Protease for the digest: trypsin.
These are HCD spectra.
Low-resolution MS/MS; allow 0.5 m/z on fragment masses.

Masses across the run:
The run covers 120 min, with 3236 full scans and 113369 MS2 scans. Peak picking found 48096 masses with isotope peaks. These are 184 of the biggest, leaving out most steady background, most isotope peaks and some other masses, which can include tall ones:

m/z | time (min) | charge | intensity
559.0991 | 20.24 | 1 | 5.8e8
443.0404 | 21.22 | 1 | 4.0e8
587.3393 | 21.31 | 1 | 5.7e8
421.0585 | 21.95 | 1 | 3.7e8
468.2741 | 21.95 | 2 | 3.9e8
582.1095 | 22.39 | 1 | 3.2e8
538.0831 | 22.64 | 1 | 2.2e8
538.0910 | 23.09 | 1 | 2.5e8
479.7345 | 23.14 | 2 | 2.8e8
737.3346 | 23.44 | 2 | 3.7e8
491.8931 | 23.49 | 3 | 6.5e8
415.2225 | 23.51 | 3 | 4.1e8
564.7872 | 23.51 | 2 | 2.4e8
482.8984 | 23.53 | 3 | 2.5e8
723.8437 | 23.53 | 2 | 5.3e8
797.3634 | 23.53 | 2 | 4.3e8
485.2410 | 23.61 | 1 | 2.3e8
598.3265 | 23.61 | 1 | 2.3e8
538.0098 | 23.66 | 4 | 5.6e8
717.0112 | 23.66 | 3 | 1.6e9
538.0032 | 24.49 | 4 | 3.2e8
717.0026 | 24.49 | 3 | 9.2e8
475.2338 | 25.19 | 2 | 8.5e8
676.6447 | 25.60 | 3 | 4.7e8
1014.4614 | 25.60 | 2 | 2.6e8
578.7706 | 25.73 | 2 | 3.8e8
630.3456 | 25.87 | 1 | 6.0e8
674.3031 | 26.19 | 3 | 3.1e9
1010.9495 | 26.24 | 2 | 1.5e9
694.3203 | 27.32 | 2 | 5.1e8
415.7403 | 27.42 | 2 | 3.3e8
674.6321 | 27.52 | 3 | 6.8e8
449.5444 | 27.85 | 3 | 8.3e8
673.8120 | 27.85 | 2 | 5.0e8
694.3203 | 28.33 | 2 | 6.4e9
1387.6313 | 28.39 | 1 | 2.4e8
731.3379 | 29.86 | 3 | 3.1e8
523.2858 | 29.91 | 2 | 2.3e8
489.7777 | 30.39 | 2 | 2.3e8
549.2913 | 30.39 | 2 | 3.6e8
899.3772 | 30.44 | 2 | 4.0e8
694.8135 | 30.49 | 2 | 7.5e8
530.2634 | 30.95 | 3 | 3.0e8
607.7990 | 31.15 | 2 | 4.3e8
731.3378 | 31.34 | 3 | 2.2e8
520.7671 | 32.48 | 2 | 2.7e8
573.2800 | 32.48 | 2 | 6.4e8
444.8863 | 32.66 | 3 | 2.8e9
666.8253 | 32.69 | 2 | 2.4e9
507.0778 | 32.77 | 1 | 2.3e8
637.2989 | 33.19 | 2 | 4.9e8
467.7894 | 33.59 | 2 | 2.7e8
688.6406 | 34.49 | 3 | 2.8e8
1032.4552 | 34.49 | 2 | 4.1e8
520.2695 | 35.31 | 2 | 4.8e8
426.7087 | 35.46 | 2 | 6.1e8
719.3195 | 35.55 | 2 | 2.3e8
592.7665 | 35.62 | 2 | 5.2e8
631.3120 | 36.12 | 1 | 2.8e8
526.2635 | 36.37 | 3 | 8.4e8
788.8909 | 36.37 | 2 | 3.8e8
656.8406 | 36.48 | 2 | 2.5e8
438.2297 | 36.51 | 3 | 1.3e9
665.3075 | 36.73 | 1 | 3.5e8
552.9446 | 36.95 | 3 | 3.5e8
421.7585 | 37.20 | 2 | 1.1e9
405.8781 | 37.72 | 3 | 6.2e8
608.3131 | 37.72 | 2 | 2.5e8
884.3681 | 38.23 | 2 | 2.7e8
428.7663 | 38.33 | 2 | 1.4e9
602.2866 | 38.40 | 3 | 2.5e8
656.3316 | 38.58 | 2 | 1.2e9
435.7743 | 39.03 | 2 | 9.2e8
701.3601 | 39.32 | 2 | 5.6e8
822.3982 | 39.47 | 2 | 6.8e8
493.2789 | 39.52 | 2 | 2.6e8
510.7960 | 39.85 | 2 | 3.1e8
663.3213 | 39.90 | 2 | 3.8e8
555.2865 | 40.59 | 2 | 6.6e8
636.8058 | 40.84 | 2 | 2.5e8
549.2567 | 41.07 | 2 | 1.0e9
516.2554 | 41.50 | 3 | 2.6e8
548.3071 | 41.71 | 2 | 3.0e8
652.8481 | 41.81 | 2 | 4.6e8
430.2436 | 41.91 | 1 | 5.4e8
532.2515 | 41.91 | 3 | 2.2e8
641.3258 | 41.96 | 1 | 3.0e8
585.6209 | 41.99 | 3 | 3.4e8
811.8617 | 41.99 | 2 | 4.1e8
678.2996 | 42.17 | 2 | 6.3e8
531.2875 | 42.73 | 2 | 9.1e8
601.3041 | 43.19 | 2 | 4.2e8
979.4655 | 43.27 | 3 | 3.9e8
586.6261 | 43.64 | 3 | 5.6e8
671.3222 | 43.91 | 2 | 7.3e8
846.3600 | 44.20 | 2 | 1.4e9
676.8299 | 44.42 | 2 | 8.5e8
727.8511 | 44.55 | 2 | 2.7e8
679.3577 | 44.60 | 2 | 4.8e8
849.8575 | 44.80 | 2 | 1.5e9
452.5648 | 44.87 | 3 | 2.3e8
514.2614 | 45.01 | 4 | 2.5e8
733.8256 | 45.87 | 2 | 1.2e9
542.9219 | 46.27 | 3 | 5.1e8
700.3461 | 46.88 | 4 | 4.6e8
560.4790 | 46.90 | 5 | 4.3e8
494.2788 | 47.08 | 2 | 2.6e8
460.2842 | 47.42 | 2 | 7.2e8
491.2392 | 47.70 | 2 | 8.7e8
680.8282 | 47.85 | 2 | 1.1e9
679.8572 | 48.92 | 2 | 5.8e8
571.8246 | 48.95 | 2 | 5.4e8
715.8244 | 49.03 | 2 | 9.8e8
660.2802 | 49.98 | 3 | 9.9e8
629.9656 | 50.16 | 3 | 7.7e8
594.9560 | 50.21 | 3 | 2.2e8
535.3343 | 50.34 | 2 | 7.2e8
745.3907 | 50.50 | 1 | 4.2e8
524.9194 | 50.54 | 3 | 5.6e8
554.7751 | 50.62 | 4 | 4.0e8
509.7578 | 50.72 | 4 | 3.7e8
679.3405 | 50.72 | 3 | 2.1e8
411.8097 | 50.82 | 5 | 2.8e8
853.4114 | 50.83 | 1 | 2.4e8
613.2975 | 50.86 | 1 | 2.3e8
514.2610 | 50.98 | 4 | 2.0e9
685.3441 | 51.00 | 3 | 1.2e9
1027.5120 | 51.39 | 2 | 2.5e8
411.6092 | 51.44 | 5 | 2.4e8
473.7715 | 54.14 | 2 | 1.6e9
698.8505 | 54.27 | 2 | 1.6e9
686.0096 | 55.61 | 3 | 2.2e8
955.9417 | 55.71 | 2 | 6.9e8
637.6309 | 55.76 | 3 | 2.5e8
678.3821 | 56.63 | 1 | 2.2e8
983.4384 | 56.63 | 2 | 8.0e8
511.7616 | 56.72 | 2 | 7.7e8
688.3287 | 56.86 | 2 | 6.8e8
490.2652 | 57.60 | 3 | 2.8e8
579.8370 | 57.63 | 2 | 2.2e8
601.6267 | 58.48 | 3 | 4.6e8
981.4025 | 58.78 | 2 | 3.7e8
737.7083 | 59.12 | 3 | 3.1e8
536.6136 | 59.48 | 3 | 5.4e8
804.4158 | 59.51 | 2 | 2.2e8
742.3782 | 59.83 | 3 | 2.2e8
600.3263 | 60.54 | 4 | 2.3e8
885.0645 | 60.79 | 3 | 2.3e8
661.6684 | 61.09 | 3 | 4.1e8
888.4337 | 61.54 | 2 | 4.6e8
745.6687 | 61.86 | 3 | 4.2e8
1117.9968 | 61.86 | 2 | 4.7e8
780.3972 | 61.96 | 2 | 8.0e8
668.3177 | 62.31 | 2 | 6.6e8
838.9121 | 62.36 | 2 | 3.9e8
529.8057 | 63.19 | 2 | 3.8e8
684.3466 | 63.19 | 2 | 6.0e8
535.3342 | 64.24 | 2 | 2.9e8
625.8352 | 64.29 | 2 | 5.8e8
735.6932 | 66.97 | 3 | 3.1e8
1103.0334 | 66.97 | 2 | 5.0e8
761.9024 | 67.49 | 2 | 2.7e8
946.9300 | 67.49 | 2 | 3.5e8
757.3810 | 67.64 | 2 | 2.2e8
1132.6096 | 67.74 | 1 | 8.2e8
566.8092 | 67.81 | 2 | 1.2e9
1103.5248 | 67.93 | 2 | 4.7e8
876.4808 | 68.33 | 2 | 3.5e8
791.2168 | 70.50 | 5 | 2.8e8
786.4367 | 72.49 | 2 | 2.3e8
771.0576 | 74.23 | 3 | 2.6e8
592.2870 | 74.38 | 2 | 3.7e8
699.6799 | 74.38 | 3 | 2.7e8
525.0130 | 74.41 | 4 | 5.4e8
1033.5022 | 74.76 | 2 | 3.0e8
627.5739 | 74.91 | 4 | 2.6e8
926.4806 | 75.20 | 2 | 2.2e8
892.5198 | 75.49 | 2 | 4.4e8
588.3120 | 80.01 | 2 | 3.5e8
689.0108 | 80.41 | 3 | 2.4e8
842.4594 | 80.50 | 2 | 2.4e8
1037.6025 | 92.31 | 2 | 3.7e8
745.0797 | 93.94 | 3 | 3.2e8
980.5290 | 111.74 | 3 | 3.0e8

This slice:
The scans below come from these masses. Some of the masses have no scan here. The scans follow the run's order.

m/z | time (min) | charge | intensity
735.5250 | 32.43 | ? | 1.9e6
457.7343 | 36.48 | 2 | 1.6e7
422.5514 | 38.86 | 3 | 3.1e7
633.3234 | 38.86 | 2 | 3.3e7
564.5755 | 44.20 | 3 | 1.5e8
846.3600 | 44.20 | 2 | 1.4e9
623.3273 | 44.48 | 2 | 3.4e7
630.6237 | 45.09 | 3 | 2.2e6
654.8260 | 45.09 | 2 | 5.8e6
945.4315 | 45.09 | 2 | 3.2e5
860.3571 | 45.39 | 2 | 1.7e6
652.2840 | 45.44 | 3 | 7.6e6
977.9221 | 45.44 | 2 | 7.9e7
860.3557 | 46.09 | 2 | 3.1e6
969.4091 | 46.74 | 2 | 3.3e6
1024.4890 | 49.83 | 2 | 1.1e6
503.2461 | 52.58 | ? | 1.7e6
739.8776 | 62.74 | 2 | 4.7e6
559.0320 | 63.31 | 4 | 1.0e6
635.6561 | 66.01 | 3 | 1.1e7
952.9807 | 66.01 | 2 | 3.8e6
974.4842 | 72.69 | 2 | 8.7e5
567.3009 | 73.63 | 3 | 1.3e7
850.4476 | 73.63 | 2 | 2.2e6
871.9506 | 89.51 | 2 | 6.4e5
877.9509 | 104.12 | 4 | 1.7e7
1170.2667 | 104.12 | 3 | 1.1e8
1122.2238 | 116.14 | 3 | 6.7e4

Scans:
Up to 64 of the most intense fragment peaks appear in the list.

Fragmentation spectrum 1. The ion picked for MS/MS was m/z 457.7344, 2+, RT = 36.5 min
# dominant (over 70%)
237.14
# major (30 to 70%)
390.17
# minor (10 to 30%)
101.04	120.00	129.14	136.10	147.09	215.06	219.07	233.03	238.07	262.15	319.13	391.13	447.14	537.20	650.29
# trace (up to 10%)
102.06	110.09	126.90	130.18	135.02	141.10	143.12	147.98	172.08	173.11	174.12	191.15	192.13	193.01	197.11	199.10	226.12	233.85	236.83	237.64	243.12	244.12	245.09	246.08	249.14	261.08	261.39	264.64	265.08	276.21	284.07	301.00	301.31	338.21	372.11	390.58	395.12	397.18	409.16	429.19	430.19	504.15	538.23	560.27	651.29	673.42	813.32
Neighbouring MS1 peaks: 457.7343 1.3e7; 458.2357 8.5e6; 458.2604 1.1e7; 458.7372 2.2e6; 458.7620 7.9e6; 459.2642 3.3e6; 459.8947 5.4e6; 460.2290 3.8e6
Proposed peptide: TYIFAGDK
Assignment confidence: almost certain
Peaks accounted for:
120.00 → immonium F
129.14 → y1-H2O
136.10 → immonium Y
147.09 → y1
237.14 → a2
262.15 → y2
265.08 → b2
319.13 → y3
372.11 → y4-H2O
390.17 → y4
537.20 → y5
538.23 → y5 13C
650.29 → y6
651.29 → y6 13C
813.32 → y7

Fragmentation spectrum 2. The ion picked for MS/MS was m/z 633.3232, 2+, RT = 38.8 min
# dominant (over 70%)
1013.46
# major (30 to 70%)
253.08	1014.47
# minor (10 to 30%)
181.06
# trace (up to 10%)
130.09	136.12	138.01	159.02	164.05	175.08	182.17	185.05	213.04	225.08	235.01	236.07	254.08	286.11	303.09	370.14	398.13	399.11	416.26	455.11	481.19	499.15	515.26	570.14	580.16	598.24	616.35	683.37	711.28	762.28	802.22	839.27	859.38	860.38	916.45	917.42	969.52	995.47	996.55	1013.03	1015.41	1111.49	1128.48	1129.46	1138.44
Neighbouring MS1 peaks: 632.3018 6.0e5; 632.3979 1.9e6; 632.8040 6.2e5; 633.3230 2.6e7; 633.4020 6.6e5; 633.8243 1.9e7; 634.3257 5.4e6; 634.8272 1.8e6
Proposed peptide: HDPGGWTVIQR
Assignment confidence: almost certain
Peaks accounted for:
159.02 → immonium W
175.08 → y1
225.08 → a2
235.01 → b2-H2O
253.08 → b2
303.09 → y2
416.26 → y3
515.26 → y4
598.24 → y5-H2O
616.35 → y5
859.38 → y7
860.38 → y7 13C
916.45 → y8
917.42 → y8 13C
995.47 → y9-H2O
996.55 → y9-NH3
1013.46 → y9
1014.47 → y9 13C
1128.48 → y10
1129.46 → y10 13C

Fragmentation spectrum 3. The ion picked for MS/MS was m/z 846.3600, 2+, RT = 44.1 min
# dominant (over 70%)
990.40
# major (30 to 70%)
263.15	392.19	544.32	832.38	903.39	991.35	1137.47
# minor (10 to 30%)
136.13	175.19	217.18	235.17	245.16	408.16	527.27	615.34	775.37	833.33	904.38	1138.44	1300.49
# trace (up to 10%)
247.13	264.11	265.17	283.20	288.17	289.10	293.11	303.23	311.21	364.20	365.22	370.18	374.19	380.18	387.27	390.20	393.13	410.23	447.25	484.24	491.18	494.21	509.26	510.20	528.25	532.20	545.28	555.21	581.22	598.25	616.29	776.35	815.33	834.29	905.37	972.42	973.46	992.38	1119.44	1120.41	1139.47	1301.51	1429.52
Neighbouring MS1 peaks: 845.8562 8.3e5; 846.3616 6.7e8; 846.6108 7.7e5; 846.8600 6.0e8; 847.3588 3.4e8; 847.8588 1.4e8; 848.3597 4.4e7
Proposed peptide: FDEYFSAGC[Carbamidomethyl]APGSQR
Assignment confidence: almost certain
Peaks accounted for:
136.13 → immonium Y
175.19 → y1
235.17 → a2
245.16 → b2-H2O
263.15 → b2
303.23 → y2
364.20 → a3
374.19 → b3-H2O
390.20 → y3
392.19 → b3
393.13 → b3 13C
408.16 → y8-H2O^2+ or y8-NH3^2+
447.25 → y4
527.27 → a4 or y5-NH3
544.32 → y5
545.28 → y5 13C
555.21 → b4
598.25 → y6-NH3
615.34 → y6
616.29 → y6 13C
775.37 → y7
776.35 → y7 13C
815.33 → y8-NH3
832.38 → y8
833.33 → y8 13C
903.39 → y9
904.38 → y9 13C
972.42 → y10-H2O
990.40 → y10
991.35 → y10 13C
1119.44 → y11-H2O
1137.47 → y11
1138.44 → y11 13C
1300.49 → y12
1301.51 → y12 13C
1429.52 → y13

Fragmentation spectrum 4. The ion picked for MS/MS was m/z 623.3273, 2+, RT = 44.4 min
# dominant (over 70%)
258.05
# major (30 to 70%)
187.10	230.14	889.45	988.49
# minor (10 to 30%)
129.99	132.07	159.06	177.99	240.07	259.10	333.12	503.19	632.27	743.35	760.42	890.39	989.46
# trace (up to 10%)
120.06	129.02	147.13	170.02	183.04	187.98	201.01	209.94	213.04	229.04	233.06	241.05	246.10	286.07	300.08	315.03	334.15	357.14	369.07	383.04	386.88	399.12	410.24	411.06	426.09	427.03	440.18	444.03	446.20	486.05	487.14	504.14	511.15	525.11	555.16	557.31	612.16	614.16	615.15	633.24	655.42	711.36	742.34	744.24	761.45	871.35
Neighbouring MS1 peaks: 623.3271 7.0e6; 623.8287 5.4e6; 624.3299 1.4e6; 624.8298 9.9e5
Proposed peptide: AWVEQEGISVK
Assignment confidence: almost certain
Peaks accounted for:
129.02 → y1-H2O
129.99 → y1-NH3
147.13 → y1
159.06 → immonium W
229.04 → y2-NH3
230.14 → a2
240.07 → b2-H2O
246.10 → y2
258.05 → b2
333.12 → y3
357.14 → b3
446.20 → y4
503.19 → y5
504.14 → y5 13C
632.27 → y6
633.24 → y6 13C
742.34 → y7-H2O
743.35 → b6 or y7-NH3
760.42 → y7
761.45 → y7 13C
871.35 → y8-H2O
889.45 → y8
890.39 → y8 13C
988.49 → y9
989.46 → y9 13C

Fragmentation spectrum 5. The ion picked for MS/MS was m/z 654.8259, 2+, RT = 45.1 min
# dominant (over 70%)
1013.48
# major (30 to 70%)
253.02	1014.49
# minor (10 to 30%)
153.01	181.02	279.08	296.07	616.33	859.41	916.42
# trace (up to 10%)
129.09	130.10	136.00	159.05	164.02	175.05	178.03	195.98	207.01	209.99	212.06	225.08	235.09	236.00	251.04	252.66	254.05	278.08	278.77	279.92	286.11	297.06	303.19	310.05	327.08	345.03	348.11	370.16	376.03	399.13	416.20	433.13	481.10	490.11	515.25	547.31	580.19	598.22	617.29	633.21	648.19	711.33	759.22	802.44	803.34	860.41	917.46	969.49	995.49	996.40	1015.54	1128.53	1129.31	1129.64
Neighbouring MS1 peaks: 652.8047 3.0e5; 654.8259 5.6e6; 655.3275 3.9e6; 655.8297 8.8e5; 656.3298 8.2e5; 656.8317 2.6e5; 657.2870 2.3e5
Against scan 2, this peptide measures about 43.01 Da heavier. Recurring here: that scan's y2, y3, y4, y5, y7, y8, y9 and y10. Moved by the same mass: scan 2's b2 to 296.07.
Proposed peptide: [Carbamyl]-HDPGGWTVIQR
Assignment confidence: highly likely
Peaks accounted for:
153.01 → a1
159.05 → immonium W
175.05 → y1
181.02 → b1
278.08 → b2-H2O
279.08 → b2-NH3
286.11 → y2-NH3
296.07 → b2
303.19 → y2
376.03 → b3-NH3
399.13 → y3-NH3
416.20 → y3
433.13 → b4-NH3
490.11 → b5-NH3
515.25 → y4
598.22 → y5-H2O
616.33 → y5
617.29 → y5 13C
802.44 → y6
803.34 → y6 13C
859.41 → y7
860.41 → y7 13C
916.42 → y8
917.46 → y8 13C
995.49 → y9-H2O
996.40 → y9-NH3
1013.48 → y9
1014.49 → y9 13C
1128.53 → y10

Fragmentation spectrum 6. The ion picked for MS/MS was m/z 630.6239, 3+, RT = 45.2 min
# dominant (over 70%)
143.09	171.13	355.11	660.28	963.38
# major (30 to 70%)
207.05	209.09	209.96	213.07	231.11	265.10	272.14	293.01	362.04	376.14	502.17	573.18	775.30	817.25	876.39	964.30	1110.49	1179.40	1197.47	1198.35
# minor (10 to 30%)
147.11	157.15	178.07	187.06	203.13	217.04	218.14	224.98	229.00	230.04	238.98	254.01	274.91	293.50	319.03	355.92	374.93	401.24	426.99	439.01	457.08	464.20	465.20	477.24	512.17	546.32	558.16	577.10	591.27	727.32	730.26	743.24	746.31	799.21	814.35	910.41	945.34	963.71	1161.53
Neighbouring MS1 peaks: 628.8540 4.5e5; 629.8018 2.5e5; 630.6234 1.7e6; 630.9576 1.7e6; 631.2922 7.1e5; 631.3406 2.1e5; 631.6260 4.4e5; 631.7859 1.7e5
Proposed peptide: VATEYESFSTDSAFHAK
Assignment confidence: almost certain
Peaks accounted for:
143.09 → a2
147.11 → y1
171.13 → b2
178.07 → y3^2+
218.14 → y2
254.01 → b3-H2O
272.14 → b3
293.01 → y8^3+
355.11 → y3
355.92 → y3 13C
401.24 → b4
439.01 → y8^2+
464.20 → b8^2+
502.17 → y4
558.16 → b10^2+
573.18 → y5
660.28 → y6
775.30 → y7
876.39 → y8
945.34 → y9-H2O
963.38 → y9
1110.49 → y10
1197.47 → y11
1198.35 → y11 13C

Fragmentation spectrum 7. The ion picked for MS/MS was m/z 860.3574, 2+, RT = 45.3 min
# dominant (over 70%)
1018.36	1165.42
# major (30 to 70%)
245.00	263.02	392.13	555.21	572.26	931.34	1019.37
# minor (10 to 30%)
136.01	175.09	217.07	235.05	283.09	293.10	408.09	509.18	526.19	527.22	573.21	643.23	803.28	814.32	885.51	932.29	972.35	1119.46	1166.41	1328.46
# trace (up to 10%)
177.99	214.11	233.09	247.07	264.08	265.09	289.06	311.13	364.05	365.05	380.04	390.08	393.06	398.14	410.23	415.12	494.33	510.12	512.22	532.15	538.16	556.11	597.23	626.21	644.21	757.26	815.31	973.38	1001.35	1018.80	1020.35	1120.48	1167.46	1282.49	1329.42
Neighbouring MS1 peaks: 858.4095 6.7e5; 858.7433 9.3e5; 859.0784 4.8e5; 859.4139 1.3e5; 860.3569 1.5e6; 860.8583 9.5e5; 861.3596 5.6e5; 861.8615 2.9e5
Against scan 3, this peptide measures about 27.99 Da heavier. Shared peaks include that scan's b2, b3, b4 and y1. Moved by the same mass: that scan's y5 to 572.26, y6 to 643.23, y7 to 803.28, y9 to 931.34, y10 to 1018.36.
Proposed peptide: FDEYFSAGC[Carbamidomethyl]APGS[Formyl]QR
Assignment confidence: more likely than not
Peaks accounted for:
136.01 → immonium Y
175.09 → y1
235.05 → a2
245.00 → b2-H2O
263.02 → b2
364.05 → a3
392.13 → b3
393.06 → b3 13C
538.16 → b4-NH3
555.21 → b4
556.11 → b4 13C
572.26 → y5
573.21 → y5 13C
626.21 → y6-NH3
643.23 → y6
644.21 → y6 13C
803.28 → y7
931.34 → y9
932.29 → y9 13C
1001.35 → y10-NH3
1018.36 → y10
1165.42 → y11
1166.41 → y11 13C
1328.46 → y12
1329.42 → y12 13C

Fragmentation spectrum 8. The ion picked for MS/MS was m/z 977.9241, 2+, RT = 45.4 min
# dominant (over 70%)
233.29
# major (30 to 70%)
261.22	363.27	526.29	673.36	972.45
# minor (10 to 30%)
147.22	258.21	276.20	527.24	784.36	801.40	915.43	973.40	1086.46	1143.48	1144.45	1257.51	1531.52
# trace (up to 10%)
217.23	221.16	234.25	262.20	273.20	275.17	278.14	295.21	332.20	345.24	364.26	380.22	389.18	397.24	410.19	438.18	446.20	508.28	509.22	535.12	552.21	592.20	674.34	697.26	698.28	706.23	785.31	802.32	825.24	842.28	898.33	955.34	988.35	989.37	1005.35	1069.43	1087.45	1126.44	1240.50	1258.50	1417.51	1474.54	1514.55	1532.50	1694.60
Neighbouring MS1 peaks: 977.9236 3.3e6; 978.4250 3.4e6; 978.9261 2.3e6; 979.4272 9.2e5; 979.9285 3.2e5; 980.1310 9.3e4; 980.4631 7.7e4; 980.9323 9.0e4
Proposed peptide: FIYGGC[Carbamidomethyl]NGNGNQFYSEK
Assignment confidence: almost certain
Peaks accounted for:
147.22 → y1
233.29 → a2
258.21 → y2-H2O
261.22 → b2
276.20 → y2
345.24 → y3-H2O
363.27 → y3
364.26 → y3 13C
508.28 → y4-H2O
526.29 → y4
527.24 → y4 13C
673.36 → y5
674.34 → y5 13C
698.28 → b6
784.36 → a7 or y6-NH3
801.40 → y6
802.32 → y6 13C
898.33 → y7-NH3
915.43 → y7
972.45 → y8
973.40 → y8 13C
1069.43 → y9-NH3
1086.46 → y9
1087.45 → y9 13C
1143.48 → y10
1144.45 → y10 13C
1240.50 → y11-NH3
1257.51 → y11
1258.50 → y11 13C
1417.51 → y12
1474.54 → y13
1514.55 → y14-NH3
1531.52 → y14
1532.50 → y14 13C
1694.60 → y15

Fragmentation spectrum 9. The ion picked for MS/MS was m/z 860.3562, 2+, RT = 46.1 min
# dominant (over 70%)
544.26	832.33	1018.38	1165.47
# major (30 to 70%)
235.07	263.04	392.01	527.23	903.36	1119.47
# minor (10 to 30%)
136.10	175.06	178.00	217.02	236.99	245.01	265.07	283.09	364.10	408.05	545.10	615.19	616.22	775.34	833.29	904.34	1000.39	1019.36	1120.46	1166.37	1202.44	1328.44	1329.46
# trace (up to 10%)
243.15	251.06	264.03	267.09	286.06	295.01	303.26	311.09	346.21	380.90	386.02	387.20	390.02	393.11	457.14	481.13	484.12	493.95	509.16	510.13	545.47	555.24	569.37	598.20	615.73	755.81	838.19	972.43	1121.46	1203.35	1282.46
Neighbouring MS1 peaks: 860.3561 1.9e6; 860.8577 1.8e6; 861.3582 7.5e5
Against scan 3, the neutral mass is about 27.99 Da heavier. The peaks in common include scan 3's y1, y2, y3, y5, y6, y7, y8 and y9. Shifted by that mass: scan 3's y10 to 1018.38, y11 to 1165.47, y12 to 1328.44.
Proposed peptide: FDEYFS[Formyl]AGC[Carbamidomethyl]APGSQR
Assignment confidence: highly likely
Peaks accounted for:
136.10 → immonium Y
175.06 → y1
235.07 → a2
245.01 → b2-H2O
263.04 → b2
286.06 → y2-NH3
303.26 → y2
364.10 → a3
390.02 → y3
392.01 → b3
393.11 → b3 13C
510.13 → y10^2+
527.23 → y5-NH3 or a4
544.26 → y5
545.10 → y5 13C
555.24 → b4
598.20 → y6-NH3
615.19 → y6
775.34 → y7
832.33 → y8
833.29 → y8 13C
903.36 → y9
904.34 → y9 13C
1000.39 → y10-H2O
1018.38 → y10
1019.36 → y10 13C
1165.47 → y11
1166.37 → y11 13C
1328.44 → y12
1329.46 → y12 13C

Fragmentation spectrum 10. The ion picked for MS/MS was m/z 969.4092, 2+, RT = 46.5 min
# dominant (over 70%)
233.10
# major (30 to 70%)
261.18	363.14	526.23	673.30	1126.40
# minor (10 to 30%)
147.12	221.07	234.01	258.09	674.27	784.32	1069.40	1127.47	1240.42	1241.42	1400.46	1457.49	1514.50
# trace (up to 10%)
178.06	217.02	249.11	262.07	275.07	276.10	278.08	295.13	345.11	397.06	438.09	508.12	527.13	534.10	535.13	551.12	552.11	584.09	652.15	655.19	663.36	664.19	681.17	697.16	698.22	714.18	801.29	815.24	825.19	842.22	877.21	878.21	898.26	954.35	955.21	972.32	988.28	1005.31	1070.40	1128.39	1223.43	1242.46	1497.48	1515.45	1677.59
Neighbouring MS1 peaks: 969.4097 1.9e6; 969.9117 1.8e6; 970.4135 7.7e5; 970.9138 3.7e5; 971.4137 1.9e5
Proposed peptide: unknown

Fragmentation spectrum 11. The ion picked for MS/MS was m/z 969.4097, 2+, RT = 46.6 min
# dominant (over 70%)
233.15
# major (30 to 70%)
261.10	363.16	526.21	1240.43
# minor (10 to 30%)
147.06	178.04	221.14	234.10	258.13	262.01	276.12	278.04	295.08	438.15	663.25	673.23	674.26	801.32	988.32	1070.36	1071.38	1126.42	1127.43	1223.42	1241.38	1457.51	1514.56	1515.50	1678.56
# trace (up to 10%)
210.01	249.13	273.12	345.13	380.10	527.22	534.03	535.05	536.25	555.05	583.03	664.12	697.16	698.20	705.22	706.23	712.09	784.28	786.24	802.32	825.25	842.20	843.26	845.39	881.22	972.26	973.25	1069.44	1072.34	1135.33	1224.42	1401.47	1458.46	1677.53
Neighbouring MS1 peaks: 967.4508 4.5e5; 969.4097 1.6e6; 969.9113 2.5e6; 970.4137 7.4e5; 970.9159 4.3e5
Relative to scan 8, this peptide measures about 17.03 Da lighter. Recurring here: scan 8's b6, y1, y2, y3, y4, y5, y6 and y8. Moved by the same mass: scan 8's y9 to 1069.44, y10 to 1126.42, y11 to 1240.43, y13 to 1457.51, y14 to 1514.56.
Proposed peptide: FIYGGC[Carbamidomethyl]NGN[Ammonia-loss]GNQFYSEK
Assignment confidence: about even
Alternative assignments: FIYGGC[Carbamidomethyl]NGNGN[Ammonia-loss]QFYSEK - less likely
Peaks accounted for, taking the likeliest candidate:
147.06 → y1
233.15 → a2
258.13 → y2-H2O
261.10 → b2
276.12 → y2
345.13 → y3-H2O
363.16 → y3
526.21 → y4
527.22 → y4 13C
673.23 → y5
674.26 → y5 13C
698.20 → b6
801.32 → y6
972.26 → y8
1069.44 → y9
1126.42 → y10
1127.43 → y10 13C
1223.42 → y11-NH3
1224.42 → y11-NH3 13C
1240.43 → y11
1241.38 → y11 13C
1457.51 → y13
1458.46 → y13 13C
1514.56 → y14
1515.50 → y14 13C
1677.53 → y15

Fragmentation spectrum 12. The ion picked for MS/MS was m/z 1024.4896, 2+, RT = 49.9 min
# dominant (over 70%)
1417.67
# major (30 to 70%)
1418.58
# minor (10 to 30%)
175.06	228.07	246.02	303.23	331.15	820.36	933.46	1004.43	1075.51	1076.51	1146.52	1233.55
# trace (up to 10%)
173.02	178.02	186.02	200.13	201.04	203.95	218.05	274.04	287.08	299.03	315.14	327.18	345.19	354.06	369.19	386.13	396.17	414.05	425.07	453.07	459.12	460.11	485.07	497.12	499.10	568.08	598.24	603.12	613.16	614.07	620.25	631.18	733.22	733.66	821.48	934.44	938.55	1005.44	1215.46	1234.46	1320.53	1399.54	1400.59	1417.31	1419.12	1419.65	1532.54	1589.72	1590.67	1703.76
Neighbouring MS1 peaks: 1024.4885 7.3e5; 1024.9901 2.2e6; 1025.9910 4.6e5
Proposed peptide: SGTVNGDPSSAAALSLC[Carbamidomethyl]EGVR
Assignment confidence: almost certain
Peaks accounted for:
175.06 → y1
218.05 → a3
228.07 → b3-H2O
246.02 → b3
274.04 → y2
327.18 → b4-H2O
331.15 → y3
345.19 → b4
459.12 → b5
499.10 → b6-NH3
613.16 → b7-H2O
620.25 → y5
631.18 → b7
733.22 → y6
820.36 → y7
821.48 → y7 13C
933.46 → y8
934.44 → y8 13C
1004.43 → y9
1005.44 → y9 13C
1075.51 → y10
1076.51 → y10 13C
1146.52 → y11
1215.46 → y12-H2O
1233.55 → y12
1234.46 → y12 13C
1320.53 → y13
1417.67 → y14
1418.58 → y14 13C
1532.54 → y15
1589.72 → y16
1590.67 → y16 13C
1703.76 → y17

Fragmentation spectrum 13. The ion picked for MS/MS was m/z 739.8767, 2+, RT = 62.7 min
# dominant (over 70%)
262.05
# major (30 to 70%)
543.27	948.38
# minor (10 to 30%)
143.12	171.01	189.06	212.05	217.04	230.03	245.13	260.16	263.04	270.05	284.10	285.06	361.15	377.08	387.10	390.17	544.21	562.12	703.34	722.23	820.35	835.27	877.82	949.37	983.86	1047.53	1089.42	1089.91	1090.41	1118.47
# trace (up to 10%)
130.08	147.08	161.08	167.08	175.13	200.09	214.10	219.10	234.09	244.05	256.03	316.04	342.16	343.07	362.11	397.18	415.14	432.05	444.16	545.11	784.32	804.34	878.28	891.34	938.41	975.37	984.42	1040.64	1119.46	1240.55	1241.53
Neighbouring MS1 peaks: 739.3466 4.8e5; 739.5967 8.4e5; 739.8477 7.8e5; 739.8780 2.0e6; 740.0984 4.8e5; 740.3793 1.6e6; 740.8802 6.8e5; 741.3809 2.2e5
Proposed peptide: FNVAVGSTC[Carbamidomethyl]PWLK
Assignment confidence: almost certain
Peaks accounted for:
130.08 → y1-NH3
147.08 → y1
234.09 → a2
244.05 → b2-H2O
245.13 → b2-NH3
260.16 → y2
262.05 → b2
361.15 → b3
362.11 → b3 13C
415.14 → b4-NH3
432.05 → b4
543.27 → y4
544.21 → y4 13C
703.34 → y5
804.34 → y6
891.34 → y7
948.38 → y8
949.37 → y8 13C
1047.53 → y9
1118.47 → y10
1119.46 → y10 13C

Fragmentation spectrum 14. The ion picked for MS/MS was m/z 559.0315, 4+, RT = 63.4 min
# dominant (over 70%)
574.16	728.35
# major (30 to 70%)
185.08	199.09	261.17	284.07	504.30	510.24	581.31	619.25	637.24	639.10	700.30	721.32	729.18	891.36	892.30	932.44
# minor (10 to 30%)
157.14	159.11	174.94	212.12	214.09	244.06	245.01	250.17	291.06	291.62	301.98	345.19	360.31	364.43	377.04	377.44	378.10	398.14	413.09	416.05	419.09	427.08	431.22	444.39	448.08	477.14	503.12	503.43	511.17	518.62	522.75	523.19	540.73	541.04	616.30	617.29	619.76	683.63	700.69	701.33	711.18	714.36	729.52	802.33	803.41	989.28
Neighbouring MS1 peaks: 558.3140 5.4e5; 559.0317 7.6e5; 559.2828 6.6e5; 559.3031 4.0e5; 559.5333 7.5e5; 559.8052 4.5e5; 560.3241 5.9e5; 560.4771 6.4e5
Proposed peptide: RSSLHFPPLSDEMVNYVNK
Assignment confidence: almost certain
Peaks accounted for:
244.06 → b2
261.17 → y2
360.31 → y3
523.19 → y4
581.31 → b5
619.25 → b11^2+ or y5-H2O
637.24 → y5
728.35 → b6
729.18 → b6 13C

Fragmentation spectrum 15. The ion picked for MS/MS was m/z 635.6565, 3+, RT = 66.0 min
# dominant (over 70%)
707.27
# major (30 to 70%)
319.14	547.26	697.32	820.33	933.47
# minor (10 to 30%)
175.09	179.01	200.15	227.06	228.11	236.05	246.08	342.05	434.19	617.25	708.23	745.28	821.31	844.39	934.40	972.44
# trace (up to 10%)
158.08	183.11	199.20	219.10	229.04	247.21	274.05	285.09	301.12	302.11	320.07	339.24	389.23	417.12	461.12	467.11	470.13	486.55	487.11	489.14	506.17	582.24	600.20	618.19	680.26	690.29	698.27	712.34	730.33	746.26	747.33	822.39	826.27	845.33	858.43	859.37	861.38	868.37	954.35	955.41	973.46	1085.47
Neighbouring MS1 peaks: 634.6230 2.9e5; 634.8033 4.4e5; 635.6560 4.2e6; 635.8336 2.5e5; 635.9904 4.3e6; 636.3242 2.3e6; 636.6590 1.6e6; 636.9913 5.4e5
Proposed peptide: NLKPEDFQLLC[Carbamidomethyl]LDGSR
Assignment confidence: almost certain
Peaks accounted for:
158.08 → y1-NH3
175.09 → y1
200.15 → a2
227.06 → b4^2+
301.12 → y3-H2O
319.14 → y3
339.24 → b3-NH3
417.12 → y4-NH3
434.19 → y4
547.26 → y5
582.24 → b5
690.29 → y6-NH3
697.32 → b6
698.27 → b6 13C
707.27 → y6
708.23 → y6 13C
820.33 → y7
821.31 → y7 13C
844.39 → b7
845.33 → b7 13C
933.47 → y8
934.40 → y8 13C
955.41 → b8-NH3
972.44 → b8
973.46 → b8 13C
1085.47 → b9

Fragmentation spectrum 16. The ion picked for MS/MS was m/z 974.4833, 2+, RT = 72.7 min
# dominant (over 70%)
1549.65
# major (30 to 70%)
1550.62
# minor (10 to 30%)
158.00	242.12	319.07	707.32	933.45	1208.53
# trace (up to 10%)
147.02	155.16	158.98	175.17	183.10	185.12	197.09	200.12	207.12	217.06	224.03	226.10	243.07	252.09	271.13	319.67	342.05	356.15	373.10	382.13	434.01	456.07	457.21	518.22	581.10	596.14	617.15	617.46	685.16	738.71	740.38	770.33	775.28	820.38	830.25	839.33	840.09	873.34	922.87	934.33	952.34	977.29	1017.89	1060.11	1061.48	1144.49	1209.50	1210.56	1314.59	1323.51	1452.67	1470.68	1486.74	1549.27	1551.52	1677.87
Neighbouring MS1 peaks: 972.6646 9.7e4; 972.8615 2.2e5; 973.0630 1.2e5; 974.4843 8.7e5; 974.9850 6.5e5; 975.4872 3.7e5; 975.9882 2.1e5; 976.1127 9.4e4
Relative to scan 15, this peptide measures about 43.00 Da heavier. Shared peaks include that scan's y1, y3, y4, y6, y7 and y8. Moved by the same mass: that scan's b6 to 740.38.
Proposed peptide: [Carbamyl]-NLKPEDFQLLC[Carbamidomethyl]LDGSR
Assignment confidence: highly likely
Peaks accounted for:
158.00 → b1
175.17 → y1
271.13 → b2
319.07 → y3
382.13 → b3-NH3
434.01 → y4
707.32 → y6
740.38 → b6
775.28 → y13^2+
820.38 → y7
839.33 → y14^2+
933.45 → y8
934.33 → y8 13C
1061.48 → y9
1208.53 → y10
1209.50 → y10 13C
1323.51 → y11
1452.67 → y12
1486.74 → a12
1549.65 → y13
1550.62 → y13 13C
1677.87 → y14

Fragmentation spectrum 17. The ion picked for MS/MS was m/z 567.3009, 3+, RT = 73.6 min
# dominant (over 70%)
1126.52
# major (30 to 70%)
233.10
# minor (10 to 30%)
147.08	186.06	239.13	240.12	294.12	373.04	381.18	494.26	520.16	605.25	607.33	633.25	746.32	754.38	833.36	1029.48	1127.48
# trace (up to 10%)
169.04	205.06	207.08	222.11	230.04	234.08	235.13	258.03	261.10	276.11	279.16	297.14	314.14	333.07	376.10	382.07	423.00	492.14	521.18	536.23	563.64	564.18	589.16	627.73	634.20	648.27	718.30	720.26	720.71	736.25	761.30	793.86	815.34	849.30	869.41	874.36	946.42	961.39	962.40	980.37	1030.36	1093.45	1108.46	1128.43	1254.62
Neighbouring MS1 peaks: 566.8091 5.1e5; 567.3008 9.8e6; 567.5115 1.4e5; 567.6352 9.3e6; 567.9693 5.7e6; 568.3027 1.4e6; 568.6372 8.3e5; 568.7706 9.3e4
Proposed peptide: LFGQKPC[Carbamidomethyl]DFLLSFK
Assignment confidence: almost certain
Peaks accounted for:
147.08 → y1
233.10 → a2
261.10 → b2
276.11 → y2-H2O
294.12 → y2
381.18 → y3
382.07 → y3 13C
494.26 → y4
607.33 → y5
627.73 → y10^2+
720.26 → y12^2+
754.38 → y6
793.86 → y13^2+
869.41 → y7
946.42 → b8
1029.48 → y8
1030.36 → y8 13C
1093.45 → b9
1126.52 → y9
1127.48 → y9 13C
1254.62 → y10

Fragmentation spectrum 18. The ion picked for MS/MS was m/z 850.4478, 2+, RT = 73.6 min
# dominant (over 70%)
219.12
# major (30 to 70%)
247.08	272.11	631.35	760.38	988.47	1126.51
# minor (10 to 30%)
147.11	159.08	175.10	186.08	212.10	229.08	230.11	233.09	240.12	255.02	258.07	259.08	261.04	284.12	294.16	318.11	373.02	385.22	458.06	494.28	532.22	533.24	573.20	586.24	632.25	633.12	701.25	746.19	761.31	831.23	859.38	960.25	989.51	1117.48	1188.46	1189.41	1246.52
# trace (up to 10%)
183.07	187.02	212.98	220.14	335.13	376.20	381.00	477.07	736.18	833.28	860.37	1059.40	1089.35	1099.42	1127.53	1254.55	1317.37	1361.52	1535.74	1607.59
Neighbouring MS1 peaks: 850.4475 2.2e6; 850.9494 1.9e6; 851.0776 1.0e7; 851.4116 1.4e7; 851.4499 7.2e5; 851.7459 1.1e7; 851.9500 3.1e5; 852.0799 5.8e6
The same neutral mass as scan 17, in a different charge state and at about the same time. Shared peaks include that scan's b2, y1, y2, y3, y4, y9 and y10.
Proposed peptide: LFGQKPC[Carbamidomethyl]DFLLSFK
Assignment confidence: almost certain
Peaks accounted for:
147.11 → y1
233.09 → a2
261.04 → b2
294.16 → y2
318.11 → b3
381.00 → y3
494.28 → y4
736.18 → y6-H2O
831.23 → b7
1126.51 → y9
1127.53 → y9 13C
1188.46 → b10-H2O
1189.41 → b10-H2O 13C
1254.55 → y10
1535.74 → b13-H2O

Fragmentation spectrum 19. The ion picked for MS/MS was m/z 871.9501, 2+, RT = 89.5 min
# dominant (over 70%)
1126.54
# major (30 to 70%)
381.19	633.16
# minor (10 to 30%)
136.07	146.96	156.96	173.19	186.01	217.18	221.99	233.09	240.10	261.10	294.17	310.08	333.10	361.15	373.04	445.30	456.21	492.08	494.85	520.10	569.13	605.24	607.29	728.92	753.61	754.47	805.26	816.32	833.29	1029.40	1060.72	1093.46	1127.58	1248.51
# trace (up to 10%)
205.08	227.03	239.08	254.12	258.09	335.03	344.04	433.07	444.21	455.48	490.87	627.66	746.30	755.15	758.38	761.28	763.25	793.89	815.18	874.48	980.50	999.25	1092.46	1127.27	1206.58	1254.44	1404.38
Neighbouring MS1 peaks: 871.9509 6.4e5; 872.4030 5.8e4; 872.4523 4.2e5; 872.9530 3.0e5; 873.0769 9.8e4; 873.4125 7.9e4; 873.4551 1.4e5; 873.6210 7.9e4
Relative to scan 18, the neutral mass is about 43.00 Da heavier. Shared peaks include that scan's y1, y2, y3 and y9. Shifted by that mass: that scan's b3 to 361.15, b7 to 874.48.
Proposed peptide: [Carbamyl]-LFGQKPC[Carbamidomethyl]DFLLSFK
Assignment confidence: highly likely
Peaks accounted for:
146.96 → y1
156.96 → b1
294.17 → y2
333.10 → a3
361.15 → b3
381.19 → y3
607.29 → y5
754.47 → y6
793.89 → y13^2+
874.48 → b7
1029.40 → y8
1126.54 → y9

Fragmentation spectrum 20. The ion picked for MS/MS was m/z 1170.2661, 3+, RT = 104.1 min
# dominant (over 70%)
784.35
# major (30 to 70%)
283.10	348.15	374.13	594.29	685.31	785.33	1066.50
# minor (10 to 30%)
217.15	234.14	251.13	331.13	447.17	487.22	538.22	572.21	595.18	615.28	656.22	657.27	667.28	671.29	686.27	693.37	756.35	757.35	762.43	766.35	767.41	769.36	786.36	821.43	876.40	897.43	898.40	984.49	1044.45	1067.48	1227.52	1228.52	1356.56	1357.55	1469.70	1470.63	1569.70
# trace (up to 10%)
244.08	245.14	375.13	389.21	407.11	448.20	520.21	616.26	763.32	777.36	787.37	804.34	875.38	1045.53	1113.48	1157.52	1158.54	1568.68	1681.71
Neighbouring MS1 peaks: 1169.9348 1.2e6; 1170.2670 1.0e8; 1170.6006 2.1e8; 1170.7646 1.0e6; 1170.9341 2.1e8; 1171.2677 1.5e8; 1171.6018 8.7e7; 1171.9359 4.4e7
Proposed peptide: LHTDAFVPGQPFELQFLVLENEYQVFVNSK
Assignment confidence: almost certain
Peaks accounted for:
217.15 → y2-NH3
234.14 → y2
251.13 → b2
331.13 → y3-NH3
348.15 → y3
447.17 → y4
448.20 → y4 13C
520.21 → b5-H2O
538.22 → b5
594.29 → y5
595.18 → y5 13C
657.27 → a6
667.28 → b6-H2O
685.31 → b6
686.27 → b6 13C
693.37 → y6
756.35 → a7
766.35 → b7-H2O
767.41 → b7-H2O 13C
777.36 → b14^2+
784.35 → b7
785.33 → b7 13C
821.43 → y7
984.49 → y8
1066.50 → b10
1067.48 → b10 13C
1113.48 → y9
1227.52 → y10
1228.52 → y10 13C
1356.56 → y11
1357.55 → y11 13C
1469.70 → y12
1470.63 → y12 13C
1568.68 → y13
1569.70 → y13 13C
1681.71 → y14 or b29^2+

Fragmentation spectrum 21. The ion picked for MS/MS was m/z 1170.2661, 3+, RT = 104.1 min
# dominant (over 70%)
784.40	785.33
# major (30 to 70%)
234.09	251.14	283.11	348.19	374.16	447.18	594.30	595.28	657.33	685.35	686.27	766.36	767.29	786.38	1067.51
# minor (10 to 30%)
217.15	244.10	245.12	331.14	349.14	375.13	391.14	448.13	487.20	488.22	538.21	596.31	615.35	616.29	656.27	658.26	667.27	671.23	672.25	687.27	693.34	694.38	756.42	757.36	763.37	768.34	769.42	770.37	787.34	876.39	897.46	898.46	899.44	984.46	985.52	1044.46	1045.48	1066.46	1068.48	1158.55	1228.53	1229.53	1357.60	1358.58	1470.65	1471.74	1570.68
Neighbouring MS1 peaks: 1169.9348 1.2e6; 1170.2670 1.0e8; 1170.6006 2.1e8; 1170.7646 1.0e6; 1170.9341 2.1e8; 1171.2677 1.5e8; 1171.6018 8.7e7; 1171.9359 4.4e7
Same precursor as scan 20 and at about the same time. The peaks in common include scan 20's b7, b10, y2, y3, y4, y5, y6 and y8.
Proposed peptide: LHTDAFVPGQPFELQFLVLENEYQVFVNSK
Assignment confidence: highly likely
Peaks accounted for:
217.15 → y2-NH3
234.09 → y2
251.14 → b2
331.14 → y3-NH3
348.19 → y3
447.18 → y4
538.21 → b5
594.30 → y5
656.27 → b12^2+
657.33 → a6
667.27 → b6-H2O
685.35 → b6
693.34 → y6
756.42 → a7
766.36 → b7-H2O
784.40 → b7
984.46 → y8
1066.46 → b10

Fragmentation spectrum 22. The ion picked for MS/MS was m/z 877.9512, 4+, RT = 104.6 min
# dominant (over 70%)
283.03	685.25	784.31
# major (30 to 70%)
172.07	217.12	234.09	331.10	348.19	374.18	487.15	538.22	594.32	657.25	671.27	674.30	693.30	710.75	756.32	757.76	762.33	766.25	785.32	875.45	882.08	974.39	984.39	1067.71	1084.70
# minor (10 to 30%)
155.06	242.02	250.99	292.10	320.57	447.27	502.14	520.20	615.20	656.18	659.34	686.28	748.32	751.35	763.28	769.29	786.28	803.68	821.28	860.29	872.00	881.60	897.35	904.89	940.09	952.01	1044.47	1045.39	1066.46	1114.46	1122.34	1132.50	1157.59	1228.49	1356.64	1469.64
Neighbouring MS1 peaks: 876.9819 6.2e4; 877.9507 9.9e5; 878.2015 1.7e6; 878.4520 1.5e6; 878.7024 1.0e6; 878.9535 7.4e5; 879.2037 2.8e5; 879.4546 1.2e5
The same neutral mass as scan 20, at another charge and at about the same time. The peaks in common include scan 20's y3, y4, y5, y6, y7, y8, y11 and y12.
Proposed peptide: LHTDAFVPGQPFELQFLVLENEYQVFVNSK
Assignment confidence: almost certain
Peaks accounted for:
234.09 → y2
250.99 → b2
331.10 → y3-NH3
348.19 → y3
447.27 → y4
520.20 → b5-H2O
538.22 → b5
594.32 → y5
685.25 → b6
686.28 → b6 13C
693.30 → y6
784.31 → b7
785.32 → b7 13C
821.28 → y7
984.39 → y8
1066.46 → b10
1132.50 → b20-H2O^2+ or y29^3+
1356.64 → y11
1469.64 → y12

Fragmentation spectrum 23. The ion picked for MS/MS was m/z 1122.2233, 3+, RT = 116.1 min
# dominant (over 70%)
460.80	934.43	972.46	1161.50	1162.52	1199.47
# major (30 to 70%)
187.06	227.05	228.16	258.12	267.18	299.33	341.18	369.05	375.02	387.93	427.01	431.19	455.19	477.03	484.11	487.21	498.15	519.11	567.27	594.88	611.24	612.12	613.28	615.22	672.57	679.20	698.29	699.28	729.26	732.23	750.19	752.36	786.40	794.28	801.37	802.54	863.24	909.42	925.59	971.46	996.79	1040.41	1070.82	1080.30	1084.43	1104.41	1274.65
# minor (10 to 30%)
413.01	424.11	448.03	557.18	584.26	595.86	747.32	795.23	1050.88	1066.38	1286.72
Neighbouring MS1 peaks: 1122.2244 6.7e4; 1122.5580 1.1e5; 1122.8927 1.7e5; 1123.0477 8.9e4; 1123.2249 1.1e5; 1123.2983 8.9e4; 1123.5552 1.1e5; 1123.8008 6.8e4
Proposed peptide: KLDLNSDGQLDFQEFLNLIGGLAIAC[Carbamidomethyl]HESF
Assignment confidence: highly likely
Peaks accounted for:
519.11 → y4
584.26 → b5
679.20 → y5
750.19 → y6
786.40 → b7
802.54 → b14^2+
863.24 → y7
934.43 → y8
971.46 → b9
1066.38 → b10-H2O
1084.43 → b10
1104.41 → y10
1161.50 → y11
1162.52 → y11 13C
1199.47 → b11
1274.65 → y12

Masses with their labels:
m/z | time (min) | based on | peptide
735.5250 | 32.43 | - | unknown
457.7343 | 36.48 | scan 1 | TYIFAGDK
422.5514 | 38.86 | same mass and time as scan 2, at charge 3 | HDPGGWTVIQR
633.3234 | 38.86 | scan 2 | HDPGGWTVIQR
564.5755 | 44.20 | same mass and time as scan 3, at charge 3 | FDEYFSAGC[Carbamidomethyl]APGSQR
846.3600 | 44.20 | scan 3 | FDEYFSAGC[Carbamidomethyl]APGSQR
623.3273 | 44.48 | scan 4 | AWVEQEGISVK
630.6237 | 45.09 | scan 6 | VATEYESFSTDSAFHAK
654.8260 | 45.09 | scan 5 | [Carbamyl]-HDPGGWTVIQR
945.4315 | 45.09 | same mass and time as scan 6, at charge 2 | VATEYESFSTDSAFHAK
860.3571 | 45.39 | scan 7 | FDEYFSAGC[Carbamidomethyl]APGS[Formyl]QR (uncertain)
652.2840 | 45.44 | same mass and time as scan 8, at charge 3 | FIYGGC[Carbamidomethyl]NGNGNQFYSEK
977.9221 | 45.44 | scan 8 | FIYGGC[Carbamidomethyl]NGNGNQFYSEK
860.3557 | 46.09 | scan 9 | FDEYFS[Formyl]AGC[Carbamidomethyl]APGSQR
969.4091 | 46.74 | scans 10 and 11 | FIYGGC[Carbamidomethyl]NGN[Ammonia-loss]GNQFYSEK (uncertain)
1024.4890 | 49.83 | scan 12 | SGTVNGDPSSAAALSLC[Carbamidomethyl]EGVR
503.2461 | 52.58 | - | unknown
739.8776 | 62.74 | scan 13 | FNVAVGSTC[Carbamidomethyl]PWLK
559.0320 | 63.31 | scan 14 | RSSLHFPPLSDEMVNYVNK
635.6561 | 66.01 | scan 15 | NLKPEDFQLLC[Carbamidomethyl]LDGSR
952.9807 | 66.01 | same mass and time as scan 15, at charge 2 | NLKPEDFQLLC[Carbamidomethyl]LDGSR
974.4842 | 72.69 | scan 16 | [Carbamyl]-NLKPEDFQLLC[Carbamidomethyl]LDGSR
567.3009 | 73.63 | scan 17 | LFGQKPC[Carbamidomethyl]DFLLSFK
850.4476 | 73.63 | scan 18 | LFGQKPC[Carbamidomethyl]DFLLSFK
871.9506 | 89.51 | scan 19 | [Carbamyl]-LFGQKPC[Carbamidomethyl]DFLLSFK
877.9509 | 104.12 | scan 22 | LHTDAFVPGQPFELQFLVLENEYQVFVNSK
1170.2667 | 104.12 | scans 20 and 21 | LHTDAFVPGQPFELQFLVLENEYQVFVNSK
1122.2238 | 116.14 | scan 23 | KLDLNSDGQLDFQEFLNLIGGLAIAC[Carbamidomethyl]HESF